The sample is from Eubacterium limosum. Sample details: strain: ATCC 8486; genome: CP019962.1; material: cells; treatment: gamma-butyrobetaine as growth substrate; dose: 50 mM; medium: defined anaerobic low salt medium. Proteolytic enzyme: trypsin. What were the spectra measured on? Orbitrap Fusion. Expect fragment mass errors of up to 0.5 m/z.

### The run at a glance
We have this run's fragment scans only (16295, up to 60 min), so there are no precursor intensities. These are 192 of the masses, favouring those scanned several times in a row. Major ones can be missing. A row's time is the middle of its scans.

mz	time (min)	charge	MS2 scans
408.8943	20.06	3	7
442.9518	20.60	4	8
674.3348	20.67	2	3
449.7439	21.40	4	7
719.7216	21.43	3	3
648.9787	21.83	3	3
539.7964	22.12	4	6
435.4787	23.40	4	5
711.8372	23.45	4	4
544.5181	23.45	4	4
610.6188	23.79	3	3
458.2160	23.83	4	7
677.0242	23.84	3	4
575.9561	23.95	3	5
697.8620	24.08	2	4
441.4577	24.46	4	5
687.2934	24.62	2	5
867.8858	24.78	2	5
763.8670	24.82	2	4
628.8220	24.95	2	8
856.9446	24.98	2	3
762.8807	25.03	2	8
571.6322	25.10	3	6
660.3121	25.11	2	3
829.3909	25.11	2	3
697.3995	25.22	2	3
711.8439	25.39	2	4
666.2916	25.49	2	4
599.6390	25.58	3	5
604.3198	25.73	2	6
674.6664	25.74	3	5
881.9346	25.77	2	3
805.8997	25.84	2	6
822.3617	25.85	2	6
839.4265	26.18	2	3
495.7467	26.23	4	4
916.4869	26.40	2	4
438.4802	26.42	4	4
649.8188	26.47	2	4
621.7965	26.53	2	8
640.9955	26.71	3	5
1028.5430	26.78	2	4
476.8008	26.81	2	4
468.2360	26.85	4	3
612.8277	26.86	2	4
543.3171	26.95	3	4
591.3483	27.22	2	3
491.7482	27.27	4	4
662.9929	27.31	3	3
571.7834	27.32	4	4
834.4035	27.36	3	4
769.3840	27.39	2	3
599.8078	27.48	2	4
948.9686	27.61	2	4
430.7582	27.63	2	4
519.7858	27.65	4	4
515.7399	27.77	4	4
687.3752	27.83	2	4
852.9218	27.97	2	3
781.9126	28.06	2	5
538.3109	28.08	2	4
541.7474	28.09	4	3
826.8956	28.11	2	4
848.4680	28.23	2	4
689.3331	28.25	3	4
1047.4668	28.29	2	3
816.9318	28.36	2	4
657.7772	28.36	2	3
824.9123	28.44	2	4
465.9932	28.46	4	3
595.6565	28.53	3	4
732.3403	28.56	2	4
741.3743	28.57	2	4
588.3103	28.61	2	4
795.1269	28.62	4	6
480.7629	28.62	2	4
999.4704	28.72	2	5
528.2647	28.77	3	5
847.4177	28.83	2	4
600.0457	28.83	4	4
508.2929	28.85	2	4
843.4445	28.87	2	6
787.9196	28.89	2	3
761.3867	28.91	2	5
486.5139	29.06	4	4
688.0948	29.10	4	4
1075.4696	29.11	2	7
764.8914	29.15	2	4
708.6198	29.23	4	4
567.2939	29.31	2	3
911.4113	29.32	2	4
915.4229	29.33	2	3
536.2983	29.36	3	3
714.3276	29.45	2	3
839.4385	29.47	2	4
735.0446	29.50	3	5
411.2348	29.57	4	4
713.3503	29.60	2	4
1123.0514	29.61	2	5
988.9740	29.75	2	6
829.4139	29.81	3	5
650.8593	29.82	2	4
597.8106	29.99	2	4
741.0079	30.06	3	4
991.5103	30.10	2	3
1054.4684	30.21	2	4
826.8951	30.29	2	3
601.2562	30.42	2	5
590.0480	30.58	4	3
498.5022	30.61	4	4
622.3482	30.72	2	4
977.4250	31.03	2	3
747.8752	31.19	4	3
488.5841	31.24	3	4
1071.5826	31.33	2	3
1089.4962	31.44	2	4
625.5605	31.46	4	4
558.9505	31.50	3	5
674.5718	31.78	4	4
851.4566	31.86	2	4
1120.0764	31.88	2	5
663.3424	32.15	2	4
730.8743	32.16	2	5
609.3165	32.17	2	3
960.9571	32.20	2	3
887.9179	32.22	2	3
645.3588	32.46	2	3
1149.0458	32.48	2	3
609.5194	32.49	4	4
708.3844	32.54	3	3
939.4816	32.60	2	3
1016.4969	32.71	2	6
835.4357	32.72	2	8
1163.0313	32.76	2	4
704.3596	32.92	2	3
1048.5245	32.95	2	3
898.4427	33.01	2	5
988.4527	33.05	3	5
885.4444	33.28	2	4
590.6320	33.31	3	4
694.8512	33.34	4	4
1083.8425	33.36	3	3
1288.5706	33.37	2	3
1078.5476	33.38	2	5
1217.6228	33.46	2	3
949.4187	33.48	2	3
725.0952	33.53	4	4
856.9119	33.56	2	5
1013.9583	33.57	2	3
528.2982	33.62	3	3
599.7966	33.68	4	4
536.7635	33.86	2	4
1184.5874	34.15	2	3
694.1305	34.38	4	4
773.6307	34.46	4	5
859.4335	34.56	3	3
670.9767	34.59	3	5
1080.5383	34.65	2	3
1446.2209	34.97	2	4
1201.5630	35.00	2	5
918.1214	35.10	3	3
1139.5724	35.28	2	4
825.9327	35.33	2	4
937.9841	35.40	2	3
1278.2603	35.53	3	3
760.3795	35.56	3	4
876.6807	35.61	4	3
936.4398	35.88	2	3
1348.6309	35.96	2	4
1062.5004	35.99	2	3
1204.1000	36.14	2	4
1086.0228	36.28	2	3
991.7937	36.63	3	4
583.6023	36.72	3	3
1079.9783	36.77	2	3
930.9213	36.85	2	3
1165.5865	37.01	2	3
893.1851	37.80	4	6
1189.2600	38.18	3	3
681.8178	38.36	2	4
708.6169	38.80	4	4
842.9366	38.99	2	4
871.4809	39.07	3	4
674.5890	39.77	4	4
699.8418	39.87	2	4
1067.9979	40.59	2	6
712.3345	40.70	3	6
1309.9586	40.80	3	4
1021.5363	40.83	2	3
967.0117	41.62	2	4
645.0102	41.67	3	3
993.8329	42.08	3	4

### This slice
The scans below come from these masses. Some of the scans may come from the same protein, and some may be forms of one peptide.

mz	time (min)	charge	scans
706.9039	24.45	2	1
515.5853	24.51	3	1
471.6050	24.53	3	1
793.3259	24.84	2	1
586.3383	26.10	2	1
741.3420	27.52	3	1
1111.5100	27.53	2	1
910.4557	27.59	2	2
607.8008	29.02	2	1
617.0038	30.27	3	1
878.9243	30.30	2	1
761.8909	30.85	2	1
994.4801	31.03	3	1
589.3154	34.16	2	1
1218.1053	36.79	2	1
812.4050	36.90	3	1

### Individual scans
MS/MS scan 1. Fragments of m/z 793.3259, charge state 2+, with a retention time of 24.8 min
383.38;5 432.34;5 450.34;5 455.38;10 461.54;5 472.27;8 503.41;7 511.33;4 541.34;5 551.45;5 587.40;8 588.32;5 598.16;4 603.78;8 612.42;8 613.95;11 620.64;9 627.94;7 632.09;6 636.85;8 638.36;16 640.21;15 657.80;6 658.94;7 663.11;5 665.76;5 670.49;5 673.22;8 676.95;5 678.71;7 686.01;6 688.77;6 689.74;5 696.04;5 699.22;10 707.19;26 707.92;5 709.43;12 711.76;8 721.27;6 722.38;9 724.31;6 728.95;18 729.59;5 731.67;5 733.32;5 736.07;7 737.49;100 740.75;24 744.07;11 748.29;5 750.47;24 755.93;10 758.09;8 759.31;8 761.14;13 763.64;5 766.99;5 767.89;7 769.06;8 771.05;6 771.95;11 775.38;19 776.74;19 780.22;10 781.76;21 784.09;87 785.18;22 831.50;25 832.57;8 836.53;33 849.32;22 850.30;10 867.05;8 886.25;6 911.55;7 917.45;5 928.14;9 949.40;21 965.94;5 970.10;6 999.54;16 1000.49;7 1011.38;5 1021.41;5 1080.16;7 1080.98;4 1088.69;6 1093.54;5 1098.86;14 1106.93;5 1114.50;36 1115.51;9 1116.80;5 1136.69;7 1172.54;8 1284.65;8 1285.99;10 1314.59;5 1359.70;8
Assignments: y3 +C(cam)DR at 450.34 | y6 +N(deam)GD at 737.49 | y7 +V at 836.53 | y8 +Y at 999.54 | y9 +D at 1114.50 | y11 +GL at 1284.65 | b5 at 472.27 | b6 +D at 587.40 | b7 +Y at 750.47 | b11 at 1136.69 | y3-H2O at 432.34 | b8-H2O at 831.50 | precursor-H2O^2 at 784.09 | b8-H2O 13C at 832.57 | y8 13C at 1000.49 | y9 13C at 1115.51
Putative peptide: ATEGLDYVN(deam)GDC(cam)DR
Assignment confidence: probable, 95%
From: Peptidoglycan binding-like domain-containing protein (B2M23_11415, A0AAC9QUT2)

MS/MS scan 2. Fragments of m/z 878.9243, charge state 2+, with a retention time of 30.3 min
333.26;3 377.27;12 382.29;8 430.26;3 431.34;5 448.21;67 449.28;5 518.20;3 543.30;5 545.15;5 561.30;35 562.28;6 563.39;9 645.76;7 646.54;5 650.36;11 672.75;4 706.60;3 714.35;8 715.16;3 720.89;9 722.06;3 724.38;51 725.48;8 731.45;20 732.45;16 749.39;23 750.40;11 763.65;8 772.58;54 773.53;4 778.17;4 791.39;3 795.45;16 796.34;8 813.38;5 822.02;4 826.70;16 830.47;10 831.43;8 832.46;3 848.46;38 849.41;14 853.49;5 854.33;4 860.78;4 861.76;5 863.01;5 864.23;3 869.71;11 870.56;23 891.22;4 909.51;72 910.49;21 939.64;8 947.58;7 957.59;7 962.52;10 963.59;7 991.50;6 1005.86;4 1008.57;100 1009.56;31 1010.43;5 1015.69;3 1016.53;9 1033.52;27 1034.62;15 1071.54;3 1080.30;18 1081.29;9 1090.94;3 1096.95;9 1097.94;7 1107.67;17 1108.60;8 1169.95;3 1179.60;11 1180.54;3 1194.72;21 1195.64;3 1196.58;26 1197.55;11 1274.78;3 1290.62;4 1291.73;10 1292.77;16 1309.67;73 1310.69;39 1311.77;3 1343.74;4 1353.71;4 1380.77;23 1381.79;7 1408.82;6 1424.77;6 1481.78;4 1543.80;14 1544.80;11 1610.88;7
Assignments: no assignments
Putative peptide: unidentified

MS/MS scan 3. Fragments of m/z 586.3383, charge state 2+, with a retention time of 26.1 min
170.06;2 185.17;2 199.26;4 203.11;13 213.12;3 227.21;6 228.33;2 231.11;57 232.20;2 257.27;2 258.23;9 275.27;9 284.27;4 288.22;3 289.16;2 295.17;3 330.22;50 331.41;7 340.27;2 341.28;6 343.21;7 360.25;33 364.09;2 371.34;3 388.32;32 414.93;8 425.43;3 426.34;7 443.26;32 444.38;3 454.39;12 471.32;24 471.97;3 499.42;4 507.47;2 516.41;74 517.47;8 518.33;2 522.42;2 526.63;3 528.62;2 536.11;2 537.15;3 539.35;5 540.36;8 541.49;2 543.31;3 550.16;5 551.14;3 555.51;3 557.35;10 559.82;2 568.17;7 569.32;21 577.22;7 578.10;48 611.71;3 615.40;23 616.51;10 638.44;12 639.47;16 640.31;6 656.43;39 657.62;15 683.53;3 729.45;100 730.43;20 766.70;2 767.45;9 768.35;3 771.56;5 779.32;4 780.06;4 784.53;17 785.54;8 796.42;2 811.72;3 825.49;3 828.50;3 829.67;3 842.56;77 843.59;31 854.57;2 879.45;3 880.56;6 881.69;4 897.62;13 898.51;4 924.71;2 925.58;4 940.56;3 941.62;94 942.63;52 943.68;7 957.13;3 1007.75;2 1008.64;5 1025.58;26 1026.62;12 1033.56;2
Assignments: y2 +QK at 275.27 | y3 +L at 388.32 | y4 +Q at 516.41 | y5 +V at 615.40 | y6 +N at 729.45 | y7 +I at 842.56 | y8 +V at 941.62 | y8^2 at 471.32 | b2 +TE at 231.11 | b3 +V at 330.22 | b4 +I at 443.26 | b5 +N at 557.35 | b6 +V at 656.43 | b7 +Q at 784.53 | b8 +L at 897.62 | b9 +Q at 1025.58 | y2-NH3 at 258.23 | y7-NH3 at 825.49 | b2-H2O at 213.12 | b5-H2O at 539.35 | b5-NH3 at 540.36 | b6-H2O at 638.44 | b6-NH3 at 639.47 | b7-NH3 at 767.45 | b8-H2O at 879.45 | b8-NH3 at 880.56 | b9-NH3 at 1008.64 | a2 at 203.11 | b4 13C at 444.38 | y4 13C at 517.47 | b5-NH3 13C at 541.49 | y5 13C at 616.51 | b6-NH3 13C at 640.31 | b6 13C at 657.62 | y6 13C at 730.43 | b7-NH3 13C at 768.35 | b7 13C at 785.54 | y7 13C at 843.59 | b8-NH3 13C at 881.69 | b8 13C at 898.51 | y8 13C at 942.63 | b9 13C at 1026.62
Putative peptide: TEVINVQLQK
Assignment confidence: secure, 99%
From: G5 domain-containing protein (B2M23_04100, A0AAC9QSG2)

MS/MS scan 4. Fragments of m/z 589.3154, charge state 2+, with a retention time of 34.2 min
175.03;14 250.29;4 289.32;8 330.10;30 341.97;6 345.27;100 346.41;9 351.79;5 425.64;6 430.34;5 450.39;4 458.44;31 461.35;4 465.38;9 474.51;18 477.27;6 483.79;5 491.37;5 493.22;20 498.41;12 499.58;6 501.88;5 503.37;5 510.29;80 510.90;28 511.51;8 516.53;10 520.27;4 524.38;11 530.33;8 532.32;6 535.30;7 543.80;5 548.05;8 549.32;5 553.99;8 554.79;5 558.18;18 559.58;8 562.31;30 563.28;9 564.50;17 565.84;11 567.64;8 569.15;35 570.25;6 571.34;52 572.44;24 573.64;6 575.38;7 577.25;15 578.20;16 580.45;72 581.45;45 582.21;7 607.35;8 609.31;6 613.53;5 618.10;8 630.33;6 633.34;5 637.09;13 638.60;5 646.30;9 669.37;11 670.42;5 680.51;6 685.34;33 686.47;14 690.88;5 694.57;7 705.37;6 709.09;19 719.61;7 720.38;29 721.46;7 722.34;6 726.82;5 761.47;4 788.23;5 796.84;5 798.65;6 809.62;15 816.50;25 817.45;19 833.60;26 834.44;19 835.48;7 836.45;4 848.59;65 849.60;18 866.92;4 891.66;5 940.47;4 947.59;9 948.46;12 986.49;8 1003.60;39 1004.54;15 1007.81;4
Assignments: y1 +R at 175.03 | y3 +GI at 345.27 | y4 +L at 458.44 | y5 +L at 571.34 | y6 +N at 685.34 | y7 +Y at 848.59 | y8 +V at 947.59 | y8^2 at 474.51 | b3 +N(deam)DV at 330.10 | b4 +Y at 493.22 | b5 +N at 607.35 | b6 +L at 720.38 | b7 +L at 833.60 | b9 +GI at 1003.60 | b7-NH3 at 816.50 | b9-NH3 at 986.49 | precursor-H2O^2 at 580.45 | y5 13C at 572.44 | y6 13C at 686.47 | b6 13C at 721.46 | y7 13C at 849.60 | b9 13C at 1004.54
Putative peptide: N(deam)DVYNLLGIR
Assignment confidence: probable, 85%
From: GTP cyclohydrolase 1 (folE, A0AAC9QUA1)

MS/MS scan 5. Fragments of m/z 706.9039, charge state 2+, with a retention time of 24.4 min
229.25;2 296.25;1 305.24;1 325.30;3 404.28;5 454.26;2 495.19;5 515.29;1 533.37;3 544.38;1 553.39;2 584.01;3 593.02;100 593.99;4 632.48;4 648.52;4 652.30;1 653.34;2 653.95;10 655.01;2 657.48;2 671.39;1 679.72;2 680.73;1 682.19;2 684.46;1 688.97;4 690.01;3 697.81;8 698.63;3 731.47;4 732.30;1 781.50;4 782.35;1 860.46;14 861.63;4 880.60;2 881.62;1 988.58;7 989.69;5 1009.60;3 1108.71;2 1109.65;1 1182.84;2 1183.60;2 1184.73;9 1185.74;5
Assignments: y3 +GTK at 305.24 | y4 +V at 404.28 | y5 +E at 533.37 | y6 +V at 632.48 | y7 +V at 731.47 | y8 +E at 860.46 | y9 +K at 988.58 | y11 +PV at 1184.73 | y11^2 at 593.02 | y12^2 +E at 657.48 | b5 at 553.39 | b7 +EV at 781.50 | b8 +V at 880.60 | b9 +E at 1009.60 | b10 +V at 1108.71 | y12-H2O^2 at 648.52 | y7 13C at 732.30 | b7 13C at 782.35 | y8 13C at 861.63 | b8 13C at 881.62 | y9 13C at 989.69 | b10 13C at 1109.65 | y11 13C at 1185.74
Putative peptide: VEPVKEVVEVGTK
Assignment confidence: secure, 99%
From: G5 domain-containing protein (B2M23_04100, A0AAC9QSG2)

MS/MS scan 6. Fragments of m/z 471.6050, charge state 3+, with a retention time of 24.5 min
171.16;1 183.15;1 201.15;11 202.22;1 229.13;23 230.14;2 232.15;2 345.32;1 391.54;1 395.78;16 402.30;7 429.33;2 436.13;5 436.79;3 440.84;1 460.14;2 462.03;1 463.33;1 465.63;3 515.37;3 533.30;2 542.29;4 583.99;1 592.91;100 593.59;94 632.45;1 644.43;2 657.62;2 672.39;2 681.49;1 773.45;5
Assignments: y11^2 at 592.91 | y11^3 at 395.78 | y12^2 +E at 657.62 | b2 +VE at 229.13 | y5-H2O at 515.37 | a2 at 201.15 | precursor-H2O^3 at 465.63
Putative peptide: VEPVKEVVEVGTK
Assignment confidence: probable, 90%
From: G5 domain-containing protein (B2M23_04100, A0AAC9QSG2)

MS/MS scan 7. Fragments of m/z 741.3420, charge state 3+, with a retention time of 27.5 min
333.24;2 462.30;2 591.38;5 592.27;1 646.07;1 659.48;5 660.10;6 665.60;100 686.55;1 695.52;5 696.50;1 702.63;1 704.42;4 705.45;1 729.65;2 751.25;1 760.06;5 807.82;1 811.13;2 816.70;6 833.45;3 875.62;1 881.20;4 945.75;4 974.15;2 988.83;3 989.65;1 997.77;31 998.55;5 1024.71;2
Assignments: y3 +GTR at 333.24 | y4 +E at 462.30 | y5 +E at 591.38 | y6 +L at 704.42 | y7 +E at 833.45 | y14^2 at 811.13 | y17^2 +PFE at 997.77 | y17^3 at 665.60 | b11^2 at 660.10 | b12^2 +A at 695.52 | b13^2 +E at 760.06 | b14^2 +L at 816.70 | b15^2 +E at 881.20 | b16^2 +E at 945.75 | b17^2 +G at 974.15 | b18^2 +T at 1024.71 | y5 13C at 592.27 | y6 13C at 705.45
Putative peptide: DIPFESEEKENAELEEGTR
Assignment confidence: secure, 99%
From: G5 domain-containing protein (B2M23_04100, A0AAC9QSG2)

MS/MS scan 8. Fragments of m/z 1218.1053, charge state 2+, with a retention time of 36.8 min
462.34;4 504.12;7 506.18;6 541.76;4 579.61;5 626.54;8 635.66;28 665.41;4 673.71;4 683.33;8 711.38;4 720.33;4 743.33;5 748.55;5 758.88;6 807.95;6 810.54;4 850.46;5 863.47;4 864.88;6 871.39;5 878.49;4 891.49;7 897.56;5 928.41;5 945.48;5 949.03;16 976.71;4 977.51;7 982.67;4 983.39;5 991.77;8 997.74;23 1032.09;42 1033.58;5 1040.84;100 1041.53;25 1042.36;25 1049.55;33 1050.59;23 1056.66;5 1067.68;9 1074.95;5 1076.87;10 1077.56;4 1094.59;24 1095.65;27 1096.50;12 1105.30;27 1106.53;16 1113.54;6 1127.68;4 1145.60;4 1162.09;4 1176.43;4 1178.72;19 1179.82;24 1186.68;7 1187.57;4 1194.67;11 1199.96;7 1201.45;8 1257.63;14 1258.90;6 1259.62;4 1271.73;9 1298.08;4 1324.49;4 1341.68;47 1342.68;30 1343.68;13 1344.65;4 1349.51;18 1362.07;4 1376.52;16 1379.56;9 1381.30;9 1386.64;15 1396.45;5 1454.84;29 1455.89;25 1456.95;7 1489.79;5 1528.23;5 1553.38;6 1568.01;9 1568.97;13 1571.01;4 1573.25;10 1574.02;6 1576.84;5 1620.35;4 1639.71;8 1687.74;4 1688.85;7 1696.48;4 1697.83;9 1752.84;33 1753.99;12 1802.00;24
Assignments: y6 at 748.55 | y7 +D at 863.47 | y9 +GE at 1049.55 | y10 +E at 1178.72 | y11 +Y at 1341.68 | y12 +I at 1454.84 | y13 +I at 1568.01 | y15 +GQ at 1752.84 | y18^2 +PTE at 1040.84 | y19^2 +E at 1105.30 | b6 at 683.33 | b10 at 1094.59 | b11 +Y at 1257.63 | b12 +E at 1386.64 | b15 +GED at 1687.74 | b6-H2O at 665.41 | b8-H2O at 850.46 | b10-NH3 at 1077.56 | y9 13C at 1050.59 | y11 13C at 1342.68 | y12 13C at 1455.89 | y15 13C at 1753.99
Putative peptide: LIEPTEGQIIYEGEDIMTLDR
Assignment confidence: secure, 99%
From: ABC transporter ATP-binding protein (B2M23_13695, A0A1H0VS15)

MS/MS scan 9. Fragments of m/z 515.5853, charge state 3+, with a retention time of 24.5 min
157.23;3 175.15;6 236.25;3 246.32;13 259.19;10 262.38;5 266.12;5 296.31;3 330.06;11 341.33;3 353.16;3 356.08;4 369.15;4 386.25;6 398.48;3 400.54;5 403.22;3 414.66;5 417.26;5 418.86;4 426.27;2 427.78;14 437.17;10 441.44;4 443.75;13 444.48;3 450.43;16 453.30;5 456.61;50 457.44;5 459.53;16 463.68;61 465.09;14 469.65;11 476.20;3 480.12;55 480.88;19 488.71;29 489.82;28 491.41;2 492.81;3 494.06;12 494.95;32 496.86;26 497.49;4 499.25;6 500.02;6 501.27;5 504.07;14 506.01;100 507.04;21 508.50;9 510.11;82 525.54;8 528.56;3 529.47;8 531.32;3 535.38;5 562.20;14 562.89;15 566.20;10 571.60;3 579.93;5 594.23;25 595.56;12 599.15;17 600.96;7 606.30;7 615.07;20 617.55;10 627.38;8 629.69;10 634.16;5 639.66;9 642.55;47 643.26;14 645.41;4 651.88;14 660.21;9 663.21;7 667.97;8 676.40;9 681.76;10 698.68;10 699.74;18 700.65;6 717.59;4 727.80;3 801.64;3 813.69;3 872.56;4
Assignments: no assignments
Putative peptide: unidentified

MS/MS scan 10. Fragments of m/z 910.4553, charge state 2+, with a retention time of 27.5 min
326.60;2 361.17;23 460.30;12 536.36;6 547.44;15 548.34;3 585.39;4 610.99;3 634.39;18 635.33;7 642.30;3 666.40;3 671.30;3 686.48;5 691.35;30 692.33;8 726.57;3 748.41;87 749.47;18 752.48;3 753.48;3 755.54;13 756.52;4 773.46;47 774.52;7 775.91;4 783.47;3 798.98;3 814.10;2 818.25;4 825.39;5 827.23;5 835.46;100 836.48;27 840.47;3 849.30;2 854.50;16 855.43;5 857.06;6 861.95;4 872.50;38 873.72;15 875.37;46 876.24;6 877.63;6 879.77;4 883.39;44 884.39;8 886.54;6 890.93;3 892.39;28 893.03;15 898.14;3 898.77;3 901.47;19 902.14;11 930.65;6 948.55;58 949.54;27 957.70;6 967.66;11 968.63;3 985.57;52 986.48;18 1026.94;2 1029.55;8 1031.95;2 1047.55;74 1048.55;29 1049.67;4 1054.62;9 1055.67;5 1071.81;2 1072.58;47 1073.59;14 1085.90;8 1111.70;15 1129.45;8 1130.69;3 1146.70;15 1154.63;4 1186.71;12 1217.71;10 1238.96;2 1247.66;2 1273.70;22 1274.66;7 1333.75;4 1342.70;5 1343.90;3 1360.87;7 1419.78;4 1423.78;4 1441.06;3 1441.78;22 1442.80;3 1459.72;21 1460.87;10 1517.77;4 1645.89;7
Assignments: y3 +GER at 361.17 | y4 +V at 460.30 | y5 +S at 547.44 | y6 +S at 634.39 | y7 +G at 691.35 | y8 +G at 748.41 | y9 +S at 835.46 | y10 +L at 948.55 | y11 +V at 1047.55 | y12 +V at 1146.70 | y13 +A at 1217.71 | y15 +SD at 1419.78 | b8 at 773.46 | b9 +V at 872.50 | b10 +L at 985.57 | b11 +S at 1072.58 | b13 +GG at 1186.71 | b14 +S at 1273.70 | b16 +SV at 1459.72 | b18 +GE at 1645.89 | y11-H2O at 1029.55 | b6-H2O at 585.39 | b8-H2O at 755.54 | b9-H2O at 854.50 | b10-H2O at 967.66 | b11-H2O at 1054.62 | b12-H2O at 1111.70 | b15-H2O at 1342.70 | b16-H2O at 1441.78 | precursor-H2O^2 at 901.47 | y5 13C at 548.34 | y6 13C at 635.33 | y7 13C at 692.33 | y8 13C at 749.47 | b8-H2O 13C at 756.52 | b8 13C at 774.52 | y9 13C at 836.48 | b9-H2O 13C at 855.43 | y10 13C at 949.54 | b10-H2O 13C at 968.63 | b10 13C at 986.48 | y11 13C at 1048.55 | b11-H2O 13C at 1055.67 | b11 13C at 1073.59 | b14 13C at 1274.66 | b15-H2O 13C at 1343.90 | b16-H2O 13C at 1442.80 | b16 13C at 1460.87
Putative peptide: GLETSDAVVLSGGSSVGER
Assignment confidence: secure, 99%
From: Molybdopterin molybdenumtransferase (PTZ04_00445, A0ABT5UL36)

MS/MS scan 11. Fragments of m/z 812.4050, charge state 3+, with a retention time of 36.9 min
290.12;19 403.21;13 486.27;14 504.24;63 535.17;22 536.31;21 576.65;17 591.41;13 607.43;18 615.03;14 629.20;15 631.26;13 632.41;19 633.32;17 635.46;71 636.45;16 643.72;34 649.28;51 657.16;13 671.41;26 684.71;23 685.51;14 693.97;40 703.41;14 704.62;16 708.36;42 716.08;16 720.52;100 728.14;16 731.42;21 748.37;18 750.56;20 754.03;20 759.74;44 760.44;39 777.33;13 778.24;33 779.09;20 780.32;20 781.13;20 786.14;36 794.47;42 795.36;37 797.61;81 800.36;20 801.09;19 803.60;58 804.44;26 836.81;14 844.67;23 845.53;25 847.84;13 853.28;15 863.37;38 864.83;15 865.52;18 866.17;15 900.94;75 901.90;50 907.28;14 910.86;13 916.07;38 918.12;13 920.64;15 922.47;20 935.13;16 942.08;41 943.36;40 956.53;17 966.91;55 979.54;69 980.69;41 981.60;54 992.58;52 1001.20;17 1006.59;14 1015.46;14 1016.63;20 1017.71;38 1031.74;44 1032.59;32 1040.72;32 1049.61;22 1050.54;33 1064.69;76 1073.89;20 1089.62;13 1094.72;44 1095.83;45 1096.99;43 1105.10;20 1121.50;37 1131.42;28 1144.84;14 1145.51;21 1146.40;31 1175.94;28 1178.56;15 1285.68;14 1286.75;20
Same neutral mass as scan 8, at another charge and at about the same time. Recurring here: scan 8's b10, y6, y9, y10, y18^2 and y19^2.
Assignments: y2 +DR at 290.12 | y3 +L at 403.21 | y4 +T at 504.24 | y5 +M at 635.46 | y6 +I at 748.37 | y8 +ED at 992.58 | y9 +G at 1049.61 | y10 +E at 1178.56 | y11^2 +Y at 671.41 | y12^2 +I at 728.14 | y18^2 at 1040.72 | y19^2 +E at 1105.10 | b9 at 981.60 | b10 +I at 1094.72 | b12^2 +YE at 693.97 | b15^2 +GED at 844.67 | b16^2 +I at 900.94 | b17^2 +M at 966.91 | b19^2 +TL at 1073.89 | b20^2 +D at 1131.42 | y6-NH3 at 731.42 | y7-H2O at 845.53 | b19-H2O^2 at 1064.69 | y5 13C at 636.45
Putative peptide: LIEPTEGQIIYEGEDIMTLDR
Assignment confidence: secure, 99%
From: ABC transporter ATP-binding protein (B2M23_13695, A0A1H0VS15)

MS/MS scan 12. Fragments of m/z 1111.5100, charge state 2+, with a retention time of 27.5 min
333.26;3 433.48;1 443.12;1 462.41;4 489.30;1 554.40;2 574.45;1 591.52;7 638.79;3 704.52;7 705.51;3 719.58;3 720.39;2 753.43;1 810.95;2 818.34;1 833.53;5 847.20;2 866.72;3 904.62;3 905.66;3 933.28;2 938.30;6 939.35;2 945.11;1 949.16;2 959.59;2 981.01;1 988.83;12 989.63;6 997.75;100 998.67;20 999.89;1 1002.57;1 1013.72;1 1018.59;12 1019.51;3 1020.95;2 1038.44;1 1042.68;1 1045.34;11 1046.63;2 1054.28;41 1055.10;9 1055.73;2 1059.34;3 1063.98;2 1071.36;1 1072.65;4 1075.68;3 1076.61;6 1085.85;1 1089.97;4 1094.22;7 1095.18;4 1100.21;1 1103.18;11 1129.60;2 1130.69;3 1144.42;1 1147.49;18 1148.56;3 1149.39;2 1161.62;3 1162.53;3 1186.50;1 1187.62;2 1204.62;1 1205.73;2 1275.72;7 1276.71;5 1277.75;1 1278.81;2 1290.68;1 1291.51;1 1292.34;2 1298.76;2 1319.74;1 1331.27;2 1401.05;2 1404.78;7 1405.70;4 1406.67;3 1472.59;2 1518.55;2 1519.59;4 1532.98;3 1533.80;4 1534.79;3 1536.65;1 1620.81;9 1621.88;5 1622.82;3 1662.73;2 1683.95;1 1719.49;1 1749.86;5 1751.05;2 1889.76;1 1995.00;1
Same neutral mass as scan 7, at another charge and at about the same time. Recurring here: scan 7's y3, y4, y5, y6, y7, y14^2 and y17^2.
Assignments: y3 +GTR at 333.26 | y4 +E at 462.41 | y5 +E at 591.52 | y6 +L at 704.52 | y7 +E at 833.53 | y8 +A at 904.62 | y9 +N at 1018.59 | y10 +E at 1147.49 | y11 +K at 1275.72 | y12 +E at 1404.78 | y13 +E at 1533.80 | y14 +S at 1620.81 | y14^2 at 810.95 | y15 +E at 1749.86 | y17^2 +PF at 997.75 | y18^2 +I at 1054.28 | b9 at 1075.68 | b10 +E at 1204.62 | y10-NH3 at 1130.69 | y17-H2O^2 at 988.83 | y18-H2O^2 at 1045.34 | y6 13C at 705.51 | y9 13C at 1019.51 | y10 13C at 1148.56 | y11 13C at 1276.71 | y12 13C at 1405.70 | y13 13C at 1534.79 | y14 13C at 1621.88 | y15 13C at 1751.05
Putative peptide: DIPFESEEKENAELEEGTR
Assignment confidence: secure, 99%
From: G5 domain-containing protein (B2M23_04100, A0AAC9QSG2)

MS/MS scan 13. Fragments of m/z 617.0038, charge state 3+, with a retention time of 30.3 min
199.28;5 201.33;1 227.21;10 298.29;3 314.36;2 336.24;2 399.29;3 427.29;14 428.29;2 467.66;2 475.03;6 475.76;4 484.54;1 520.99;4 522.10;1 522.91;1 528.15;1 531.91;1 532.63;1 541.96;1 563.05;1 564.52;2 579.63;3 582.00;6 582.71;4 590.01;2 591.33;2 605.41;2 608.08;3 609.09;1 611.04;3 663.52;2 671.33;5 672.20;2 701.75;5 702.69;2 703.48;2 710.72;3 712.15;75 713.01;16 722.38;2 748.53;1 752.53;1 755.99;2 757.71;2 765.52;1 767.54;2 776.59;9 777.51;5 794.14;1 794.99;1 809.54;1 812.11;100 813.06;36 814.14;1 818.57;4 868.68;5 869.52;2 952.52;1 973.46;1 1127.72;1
Assignments: y5 at 671.33 | y9^2 at 520.99 | y10^2 +S at 564.52 | y12^2 +VV at 663.52 | y13^2 +P at 712.15 | y14^2 +E at 776.59 | y15^2 +A at 812.11 | y16^2 +L at 868.68 | b2 +IL at 227.21 | b3 +A at 298.29 | b4 +E at 427.29 | b12^2 at 590.01 | y14-H2O^2 at 767.54 | a2 at 199.28 | a4 at 399.29 | b4 13C at 428.29 | y5 13C at 672.20
Putative peptide: ILAEPVVSGVNVPHFDR
Assignment confidence: secure, 99%
From: Molybdopterin molybdenumtransferase (PTZ04_00445, A0ABT5UL36)

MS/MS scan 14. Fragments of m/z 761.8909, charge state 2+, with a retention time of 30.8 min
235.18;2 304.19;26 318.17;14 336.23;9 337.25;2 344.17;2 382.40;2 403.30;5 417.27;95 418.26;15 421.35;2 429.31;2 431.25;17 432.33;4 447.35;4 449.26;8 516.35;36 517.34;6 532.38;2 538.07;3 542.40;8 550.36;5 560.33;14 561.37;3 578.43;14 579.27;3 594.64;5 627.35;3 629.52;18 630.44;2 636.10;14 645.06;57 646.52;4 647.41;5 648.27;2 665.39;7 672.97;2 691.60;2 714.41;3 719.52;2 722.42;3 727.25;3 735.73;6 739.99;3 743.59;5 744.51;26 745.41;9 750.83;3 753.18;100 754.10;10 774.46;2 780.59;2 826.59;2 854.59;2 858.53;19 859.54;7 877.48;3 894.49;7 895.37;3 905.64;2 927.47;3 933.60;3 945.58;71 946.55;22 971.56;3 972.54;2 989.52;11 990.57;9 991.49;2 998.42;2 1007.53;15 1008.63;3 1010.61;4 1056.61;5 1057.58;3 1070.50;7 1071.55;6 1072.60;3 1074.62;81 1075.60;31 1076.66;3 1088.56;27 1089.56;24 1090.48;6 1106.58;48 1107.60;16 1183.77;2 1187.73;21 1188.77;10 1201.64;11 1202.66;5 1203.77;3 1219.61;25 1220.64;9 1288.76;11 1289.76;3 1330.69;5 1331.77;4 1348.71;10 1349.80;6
Assignments: y2 +ER at 304.19 | y3 +I at 417.27 | y4 +V at 516.35 | y5 +L at 629.52 | y6 +D at 744.51 | y7 +N at 858.53 | y8 +S at 945.58 | y9 +E at 1074.62 | y10 +I at 1187.73 | y11 +T at 1288.76 | y11^2 at 645.06 | b2 +SF at 235.18 | b3 +T at 336.23 | b4 +I at 449.26 | b5 +E at 578.43 | b6 +S at 665.39 | b8 +ND at 894.49 | b9 +L at 1007.53 | b10 +V at 1106.58 | b11 +I at 1219.61 | b12 +E at 1348.71 | y8-H2O at 927.47 | y9-H2O at 1056.61 | y11-H2O^2 at 636.10 | b3-H2O at 318.17 | b4-H2O at 431.25 | b5-H2O at 560.33 | b6-H2O at 647.41 | b8-NH3 at 877.48 | b9-H2O at 989.52 | b10-H2O at 1088.56 | b11-H2O at 1201.64 | b12-H2O at 1330.69 | a4 at 421.35 | a5 at 550.36 | precursor-H2O^2 at 753.18 | y3 13C at 418.26 | b4-H2O 13C at 432.33 | y4 13C at 517.34 | b5-H2O 13C at 561.37 | b5 13C at 579.27 | y5 13C at 630.44 | b6-H2O 13C at 648.27 | y6 13C at 745.41 | y7 13C at 859.54 | b8 13C at 895.37 | y8 13C at 946.55 | b9 13C at 1008.63 | y9 13C at 1075.60 | b10 13C at 1107.60 | y10 13C at 1188.77 | b11 13C at 1220.64 | y11 13C at 1289.76 | b12 13C at 1349.80
Putative peptide: SFTIESNDLVIER
Assignment confidence: secure, 99%
From: GTP cyclohydrolase 1 (folE, A0AAC9QUA1)

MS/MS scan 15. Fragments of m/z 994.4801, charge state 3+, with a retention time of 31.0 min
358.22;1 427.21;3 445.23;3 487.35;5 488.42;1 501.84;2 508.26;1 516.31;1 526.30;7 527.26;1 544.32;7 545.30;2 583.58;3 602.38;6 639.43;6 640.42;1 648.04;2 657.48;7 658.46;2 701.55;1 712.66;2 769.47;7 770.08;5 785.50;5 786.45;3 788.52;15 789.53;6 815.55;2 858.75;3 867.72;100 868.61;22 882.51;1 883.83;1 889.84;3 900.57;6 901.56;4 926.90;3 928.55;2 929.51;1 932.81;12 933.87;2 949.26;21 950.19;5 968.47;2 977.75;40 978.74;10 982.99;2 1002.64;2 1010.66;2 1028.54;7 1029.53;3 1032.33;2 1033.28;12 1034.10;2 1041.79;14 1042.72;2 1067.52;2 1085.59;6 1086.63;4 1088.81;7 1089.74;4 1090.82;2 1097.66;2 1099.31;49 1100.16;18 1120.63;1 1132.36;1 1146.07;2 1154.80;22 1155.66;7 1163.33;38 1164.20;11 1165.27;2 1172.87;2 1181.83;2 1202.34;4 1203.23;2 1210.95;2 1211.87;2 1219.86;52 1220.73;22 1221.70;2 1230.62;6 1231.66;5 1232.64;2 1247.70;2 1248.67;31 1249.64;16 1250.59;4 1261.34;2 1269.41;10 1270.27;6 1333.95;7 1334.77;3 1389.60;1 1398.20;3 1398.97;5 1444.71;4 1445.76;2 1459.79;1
Assignments: y4 at 487.35 | y5 +D at 602.38 | y7 +SV at 788.52 | y13^2 at 769.47 | y15^2 +PV at 867.72 | y16^2 +Y at 949.26 | y17^2 +G at 977.75 | y18^2 +Q at 1041.79 | y19^2 +D at 1099.31 | y20^2 +Q at 1163.33 | y21^2 +L at 1219.86 | y22^2 +V at 1269.41 | y23^2 +E at 1333.95 | y24^2 +E at 1398.20 | y24^3 at 932.81 | b4 at 445.23 | b5 +V at 544.32 | b6 +L at 657.48 | b7 +Q at 785.50 | b8 +D at 900.57 | b9 +Q at 1028.54 | b10 +G at 1085.59 | b11 +Y at 1248.67 | b13 +PV at 1444.71 | b19^2 at 1097.66 | b4-H2O at 427.21 | b5-H2O at 526.30 | b6-H2O at 639.43 | b9-H2O at 1010.66 | b11-H2O at 1230.62 | y4 13C at 488.42 | b5-H2O 13C at 527.26 | b5 13C at 545.30 | b6-H2O 13C at 640.42 | b6 13C at 658.46 | b7 13C at 786.45 | y7 13C at 789.53 | b9 13C at 1029.53 | b10 13C at 1086.63 | b11 13C at 1249.64 | b13 13C at 1445.76
Putative peptide: SVEEVLQDQGYPVNEEYTISVDPDKK
Assignment confidence: secure, 99%
From: G5 domain-containing protein (B2M23_04100, A0AAC9QSG2)

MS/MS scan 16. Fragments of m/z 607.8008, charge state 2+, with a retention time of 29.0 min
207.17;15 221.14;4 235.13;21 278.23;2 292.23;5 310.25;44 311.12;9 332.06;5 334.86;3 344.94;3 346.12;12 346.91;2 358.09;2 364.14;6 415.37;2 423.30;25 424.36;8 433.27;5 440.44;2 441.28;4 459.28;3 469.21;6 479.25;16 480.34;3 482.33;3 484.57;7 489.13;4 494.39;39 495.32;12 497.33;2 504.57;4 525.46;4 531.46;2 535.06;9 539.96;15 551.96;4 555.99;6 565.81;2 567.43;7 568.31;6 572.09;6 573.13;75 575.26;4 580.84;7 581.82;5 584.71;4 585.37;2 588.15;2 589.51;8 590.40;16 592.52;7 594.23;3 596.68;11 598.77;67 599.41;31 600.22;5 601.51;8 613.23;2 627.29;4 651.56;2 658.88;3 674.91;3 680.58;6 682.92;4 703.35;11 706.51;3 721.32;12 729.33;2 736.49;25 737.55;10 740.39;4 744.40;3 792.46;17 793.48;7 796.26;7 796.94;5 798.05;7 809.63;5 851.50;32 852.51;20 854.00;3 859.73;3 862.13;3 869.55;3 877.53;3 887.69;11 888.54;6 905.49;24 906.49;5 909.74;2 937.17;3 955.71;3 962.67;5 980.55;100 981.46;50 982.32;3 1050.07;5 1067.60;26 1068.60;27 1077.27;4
Assignments: y2 +YK at 310.25 | y3 +I at 423.30 | y4 +A at 494.39 | y6 +EL at 736.49 | y7 +D at 851.50 | y8 +E at 980.55 | y9 +S at 1067.60 | b2 +FS at 235.13 | b3 +E at 364.14 | b4 +D at 479.25 | b6 +EL at 721.32 | b7 +A at 792.46 | b8 +I at 905.49 | b9 +Y at 1068.60 | y2-H2O at 292.23 | b3-H2O at 346.12 | b6-H2O at 703.35 | a2 at 207.17 | a8 at 877.53 | y5-NH3 or b5-H2O at 590.40 | precursor-H2O^2 at 598.77 | y3 13C at 424.36 | b4 13C at 480.34 | y4 13C at 495.32 | y6 13C at 737.55 | b7 13C at 793.48 | y7 13C at 852.51 | b8 13C at 906.49 | y8 13C at 981.46
Putative peptide: FSEDELAIYK
Assignment confidence: secure, 99%
From: Molybdopterin molybdenumtransferase (PTZ04_00445, A0ABT5UL36)

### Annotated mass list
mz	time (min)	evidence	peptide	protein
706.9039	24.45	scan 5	VEPVKEVVEVGTK	G5 domain-containing protein (A0AAC9QSG2)
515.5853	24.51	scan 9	unknown	-
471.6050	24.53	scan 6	VEPVKEVVEVGTK	G5 domain-containing protein (A0AAC9QSG2)
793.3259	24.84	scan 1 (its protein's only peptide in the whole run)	ATEGLDYVN(deam)GDC(cam)DR	Peptidoglycan binding-like domain-containing protein (A0AAC9QUT2) (rests on one peptide)
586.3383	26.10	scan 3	TEVINVQLQK	G5 domain-containing protein (A0AAC9QSG2)
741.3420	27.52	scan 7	DIPFESEEKENAELEEGTR	G5 domain-containing protein (A0AAC9QSG2)
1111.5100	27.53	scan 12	DIPFESEEKENAELEEGTR	G5 domain-containing protein (A0AAC9QSG2)
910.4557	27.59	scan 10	GLETSDAVVLSGGSSVGER	Molybdopterin molybdenumtransferase (A0ABT5UL36)
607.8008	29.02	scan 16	FSEDELAIYK	Molybdopterin molybdenumtransferase (A0ABT5UL36)
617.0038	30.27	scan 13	ILAEPVVSGVNVPHFDR	Molybdopterin molybdenumtransferase (A0ABT5UL36)
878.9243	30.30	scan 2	unknown	-
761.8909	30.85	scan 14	SFTIESNDLVIER	folE
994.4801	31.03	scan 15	SVEEVLQDQGYPVNEEYTISVDPDKK	G5 domain-containing protein (A0AAC9QSG2)
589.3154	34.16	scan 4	N(deam)DVYNLLGIR	folE
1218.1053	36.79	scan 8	LIEPTEGQIIYEGEDIMTLDR	ABC transporter ATP-binding protein (A0A1H0VS15)
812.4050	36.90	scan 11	LIEPTEGQIIYEGEDIMTLDR	ABC transporter ATP-binding protein (A0A1H0VS15)

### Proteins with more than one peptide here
- Scans 3, 5, 6, 7, 12 and 15: 4 peptides of G5 domain-containing protein (B2M23_04100, A0AAC9QSG2). These scans cover residues 60-95, 175-193 and 229-241 of its 370 residues.
- Scans 4 and 14: 2 peptides of GTP cyclohydrolase 1 (folE, A0AAC9QUA1). These scans cover residues 55-67 and 176-185 of its 186 residues.
- Scans 10, 13 and 16: 3 peptides of Molybdopterin molybdenumtransferase (PTZ04_00445, A0ABT5UL36). These scans cover residues 39-55, 125-134 and 246-264 of its 407 residues.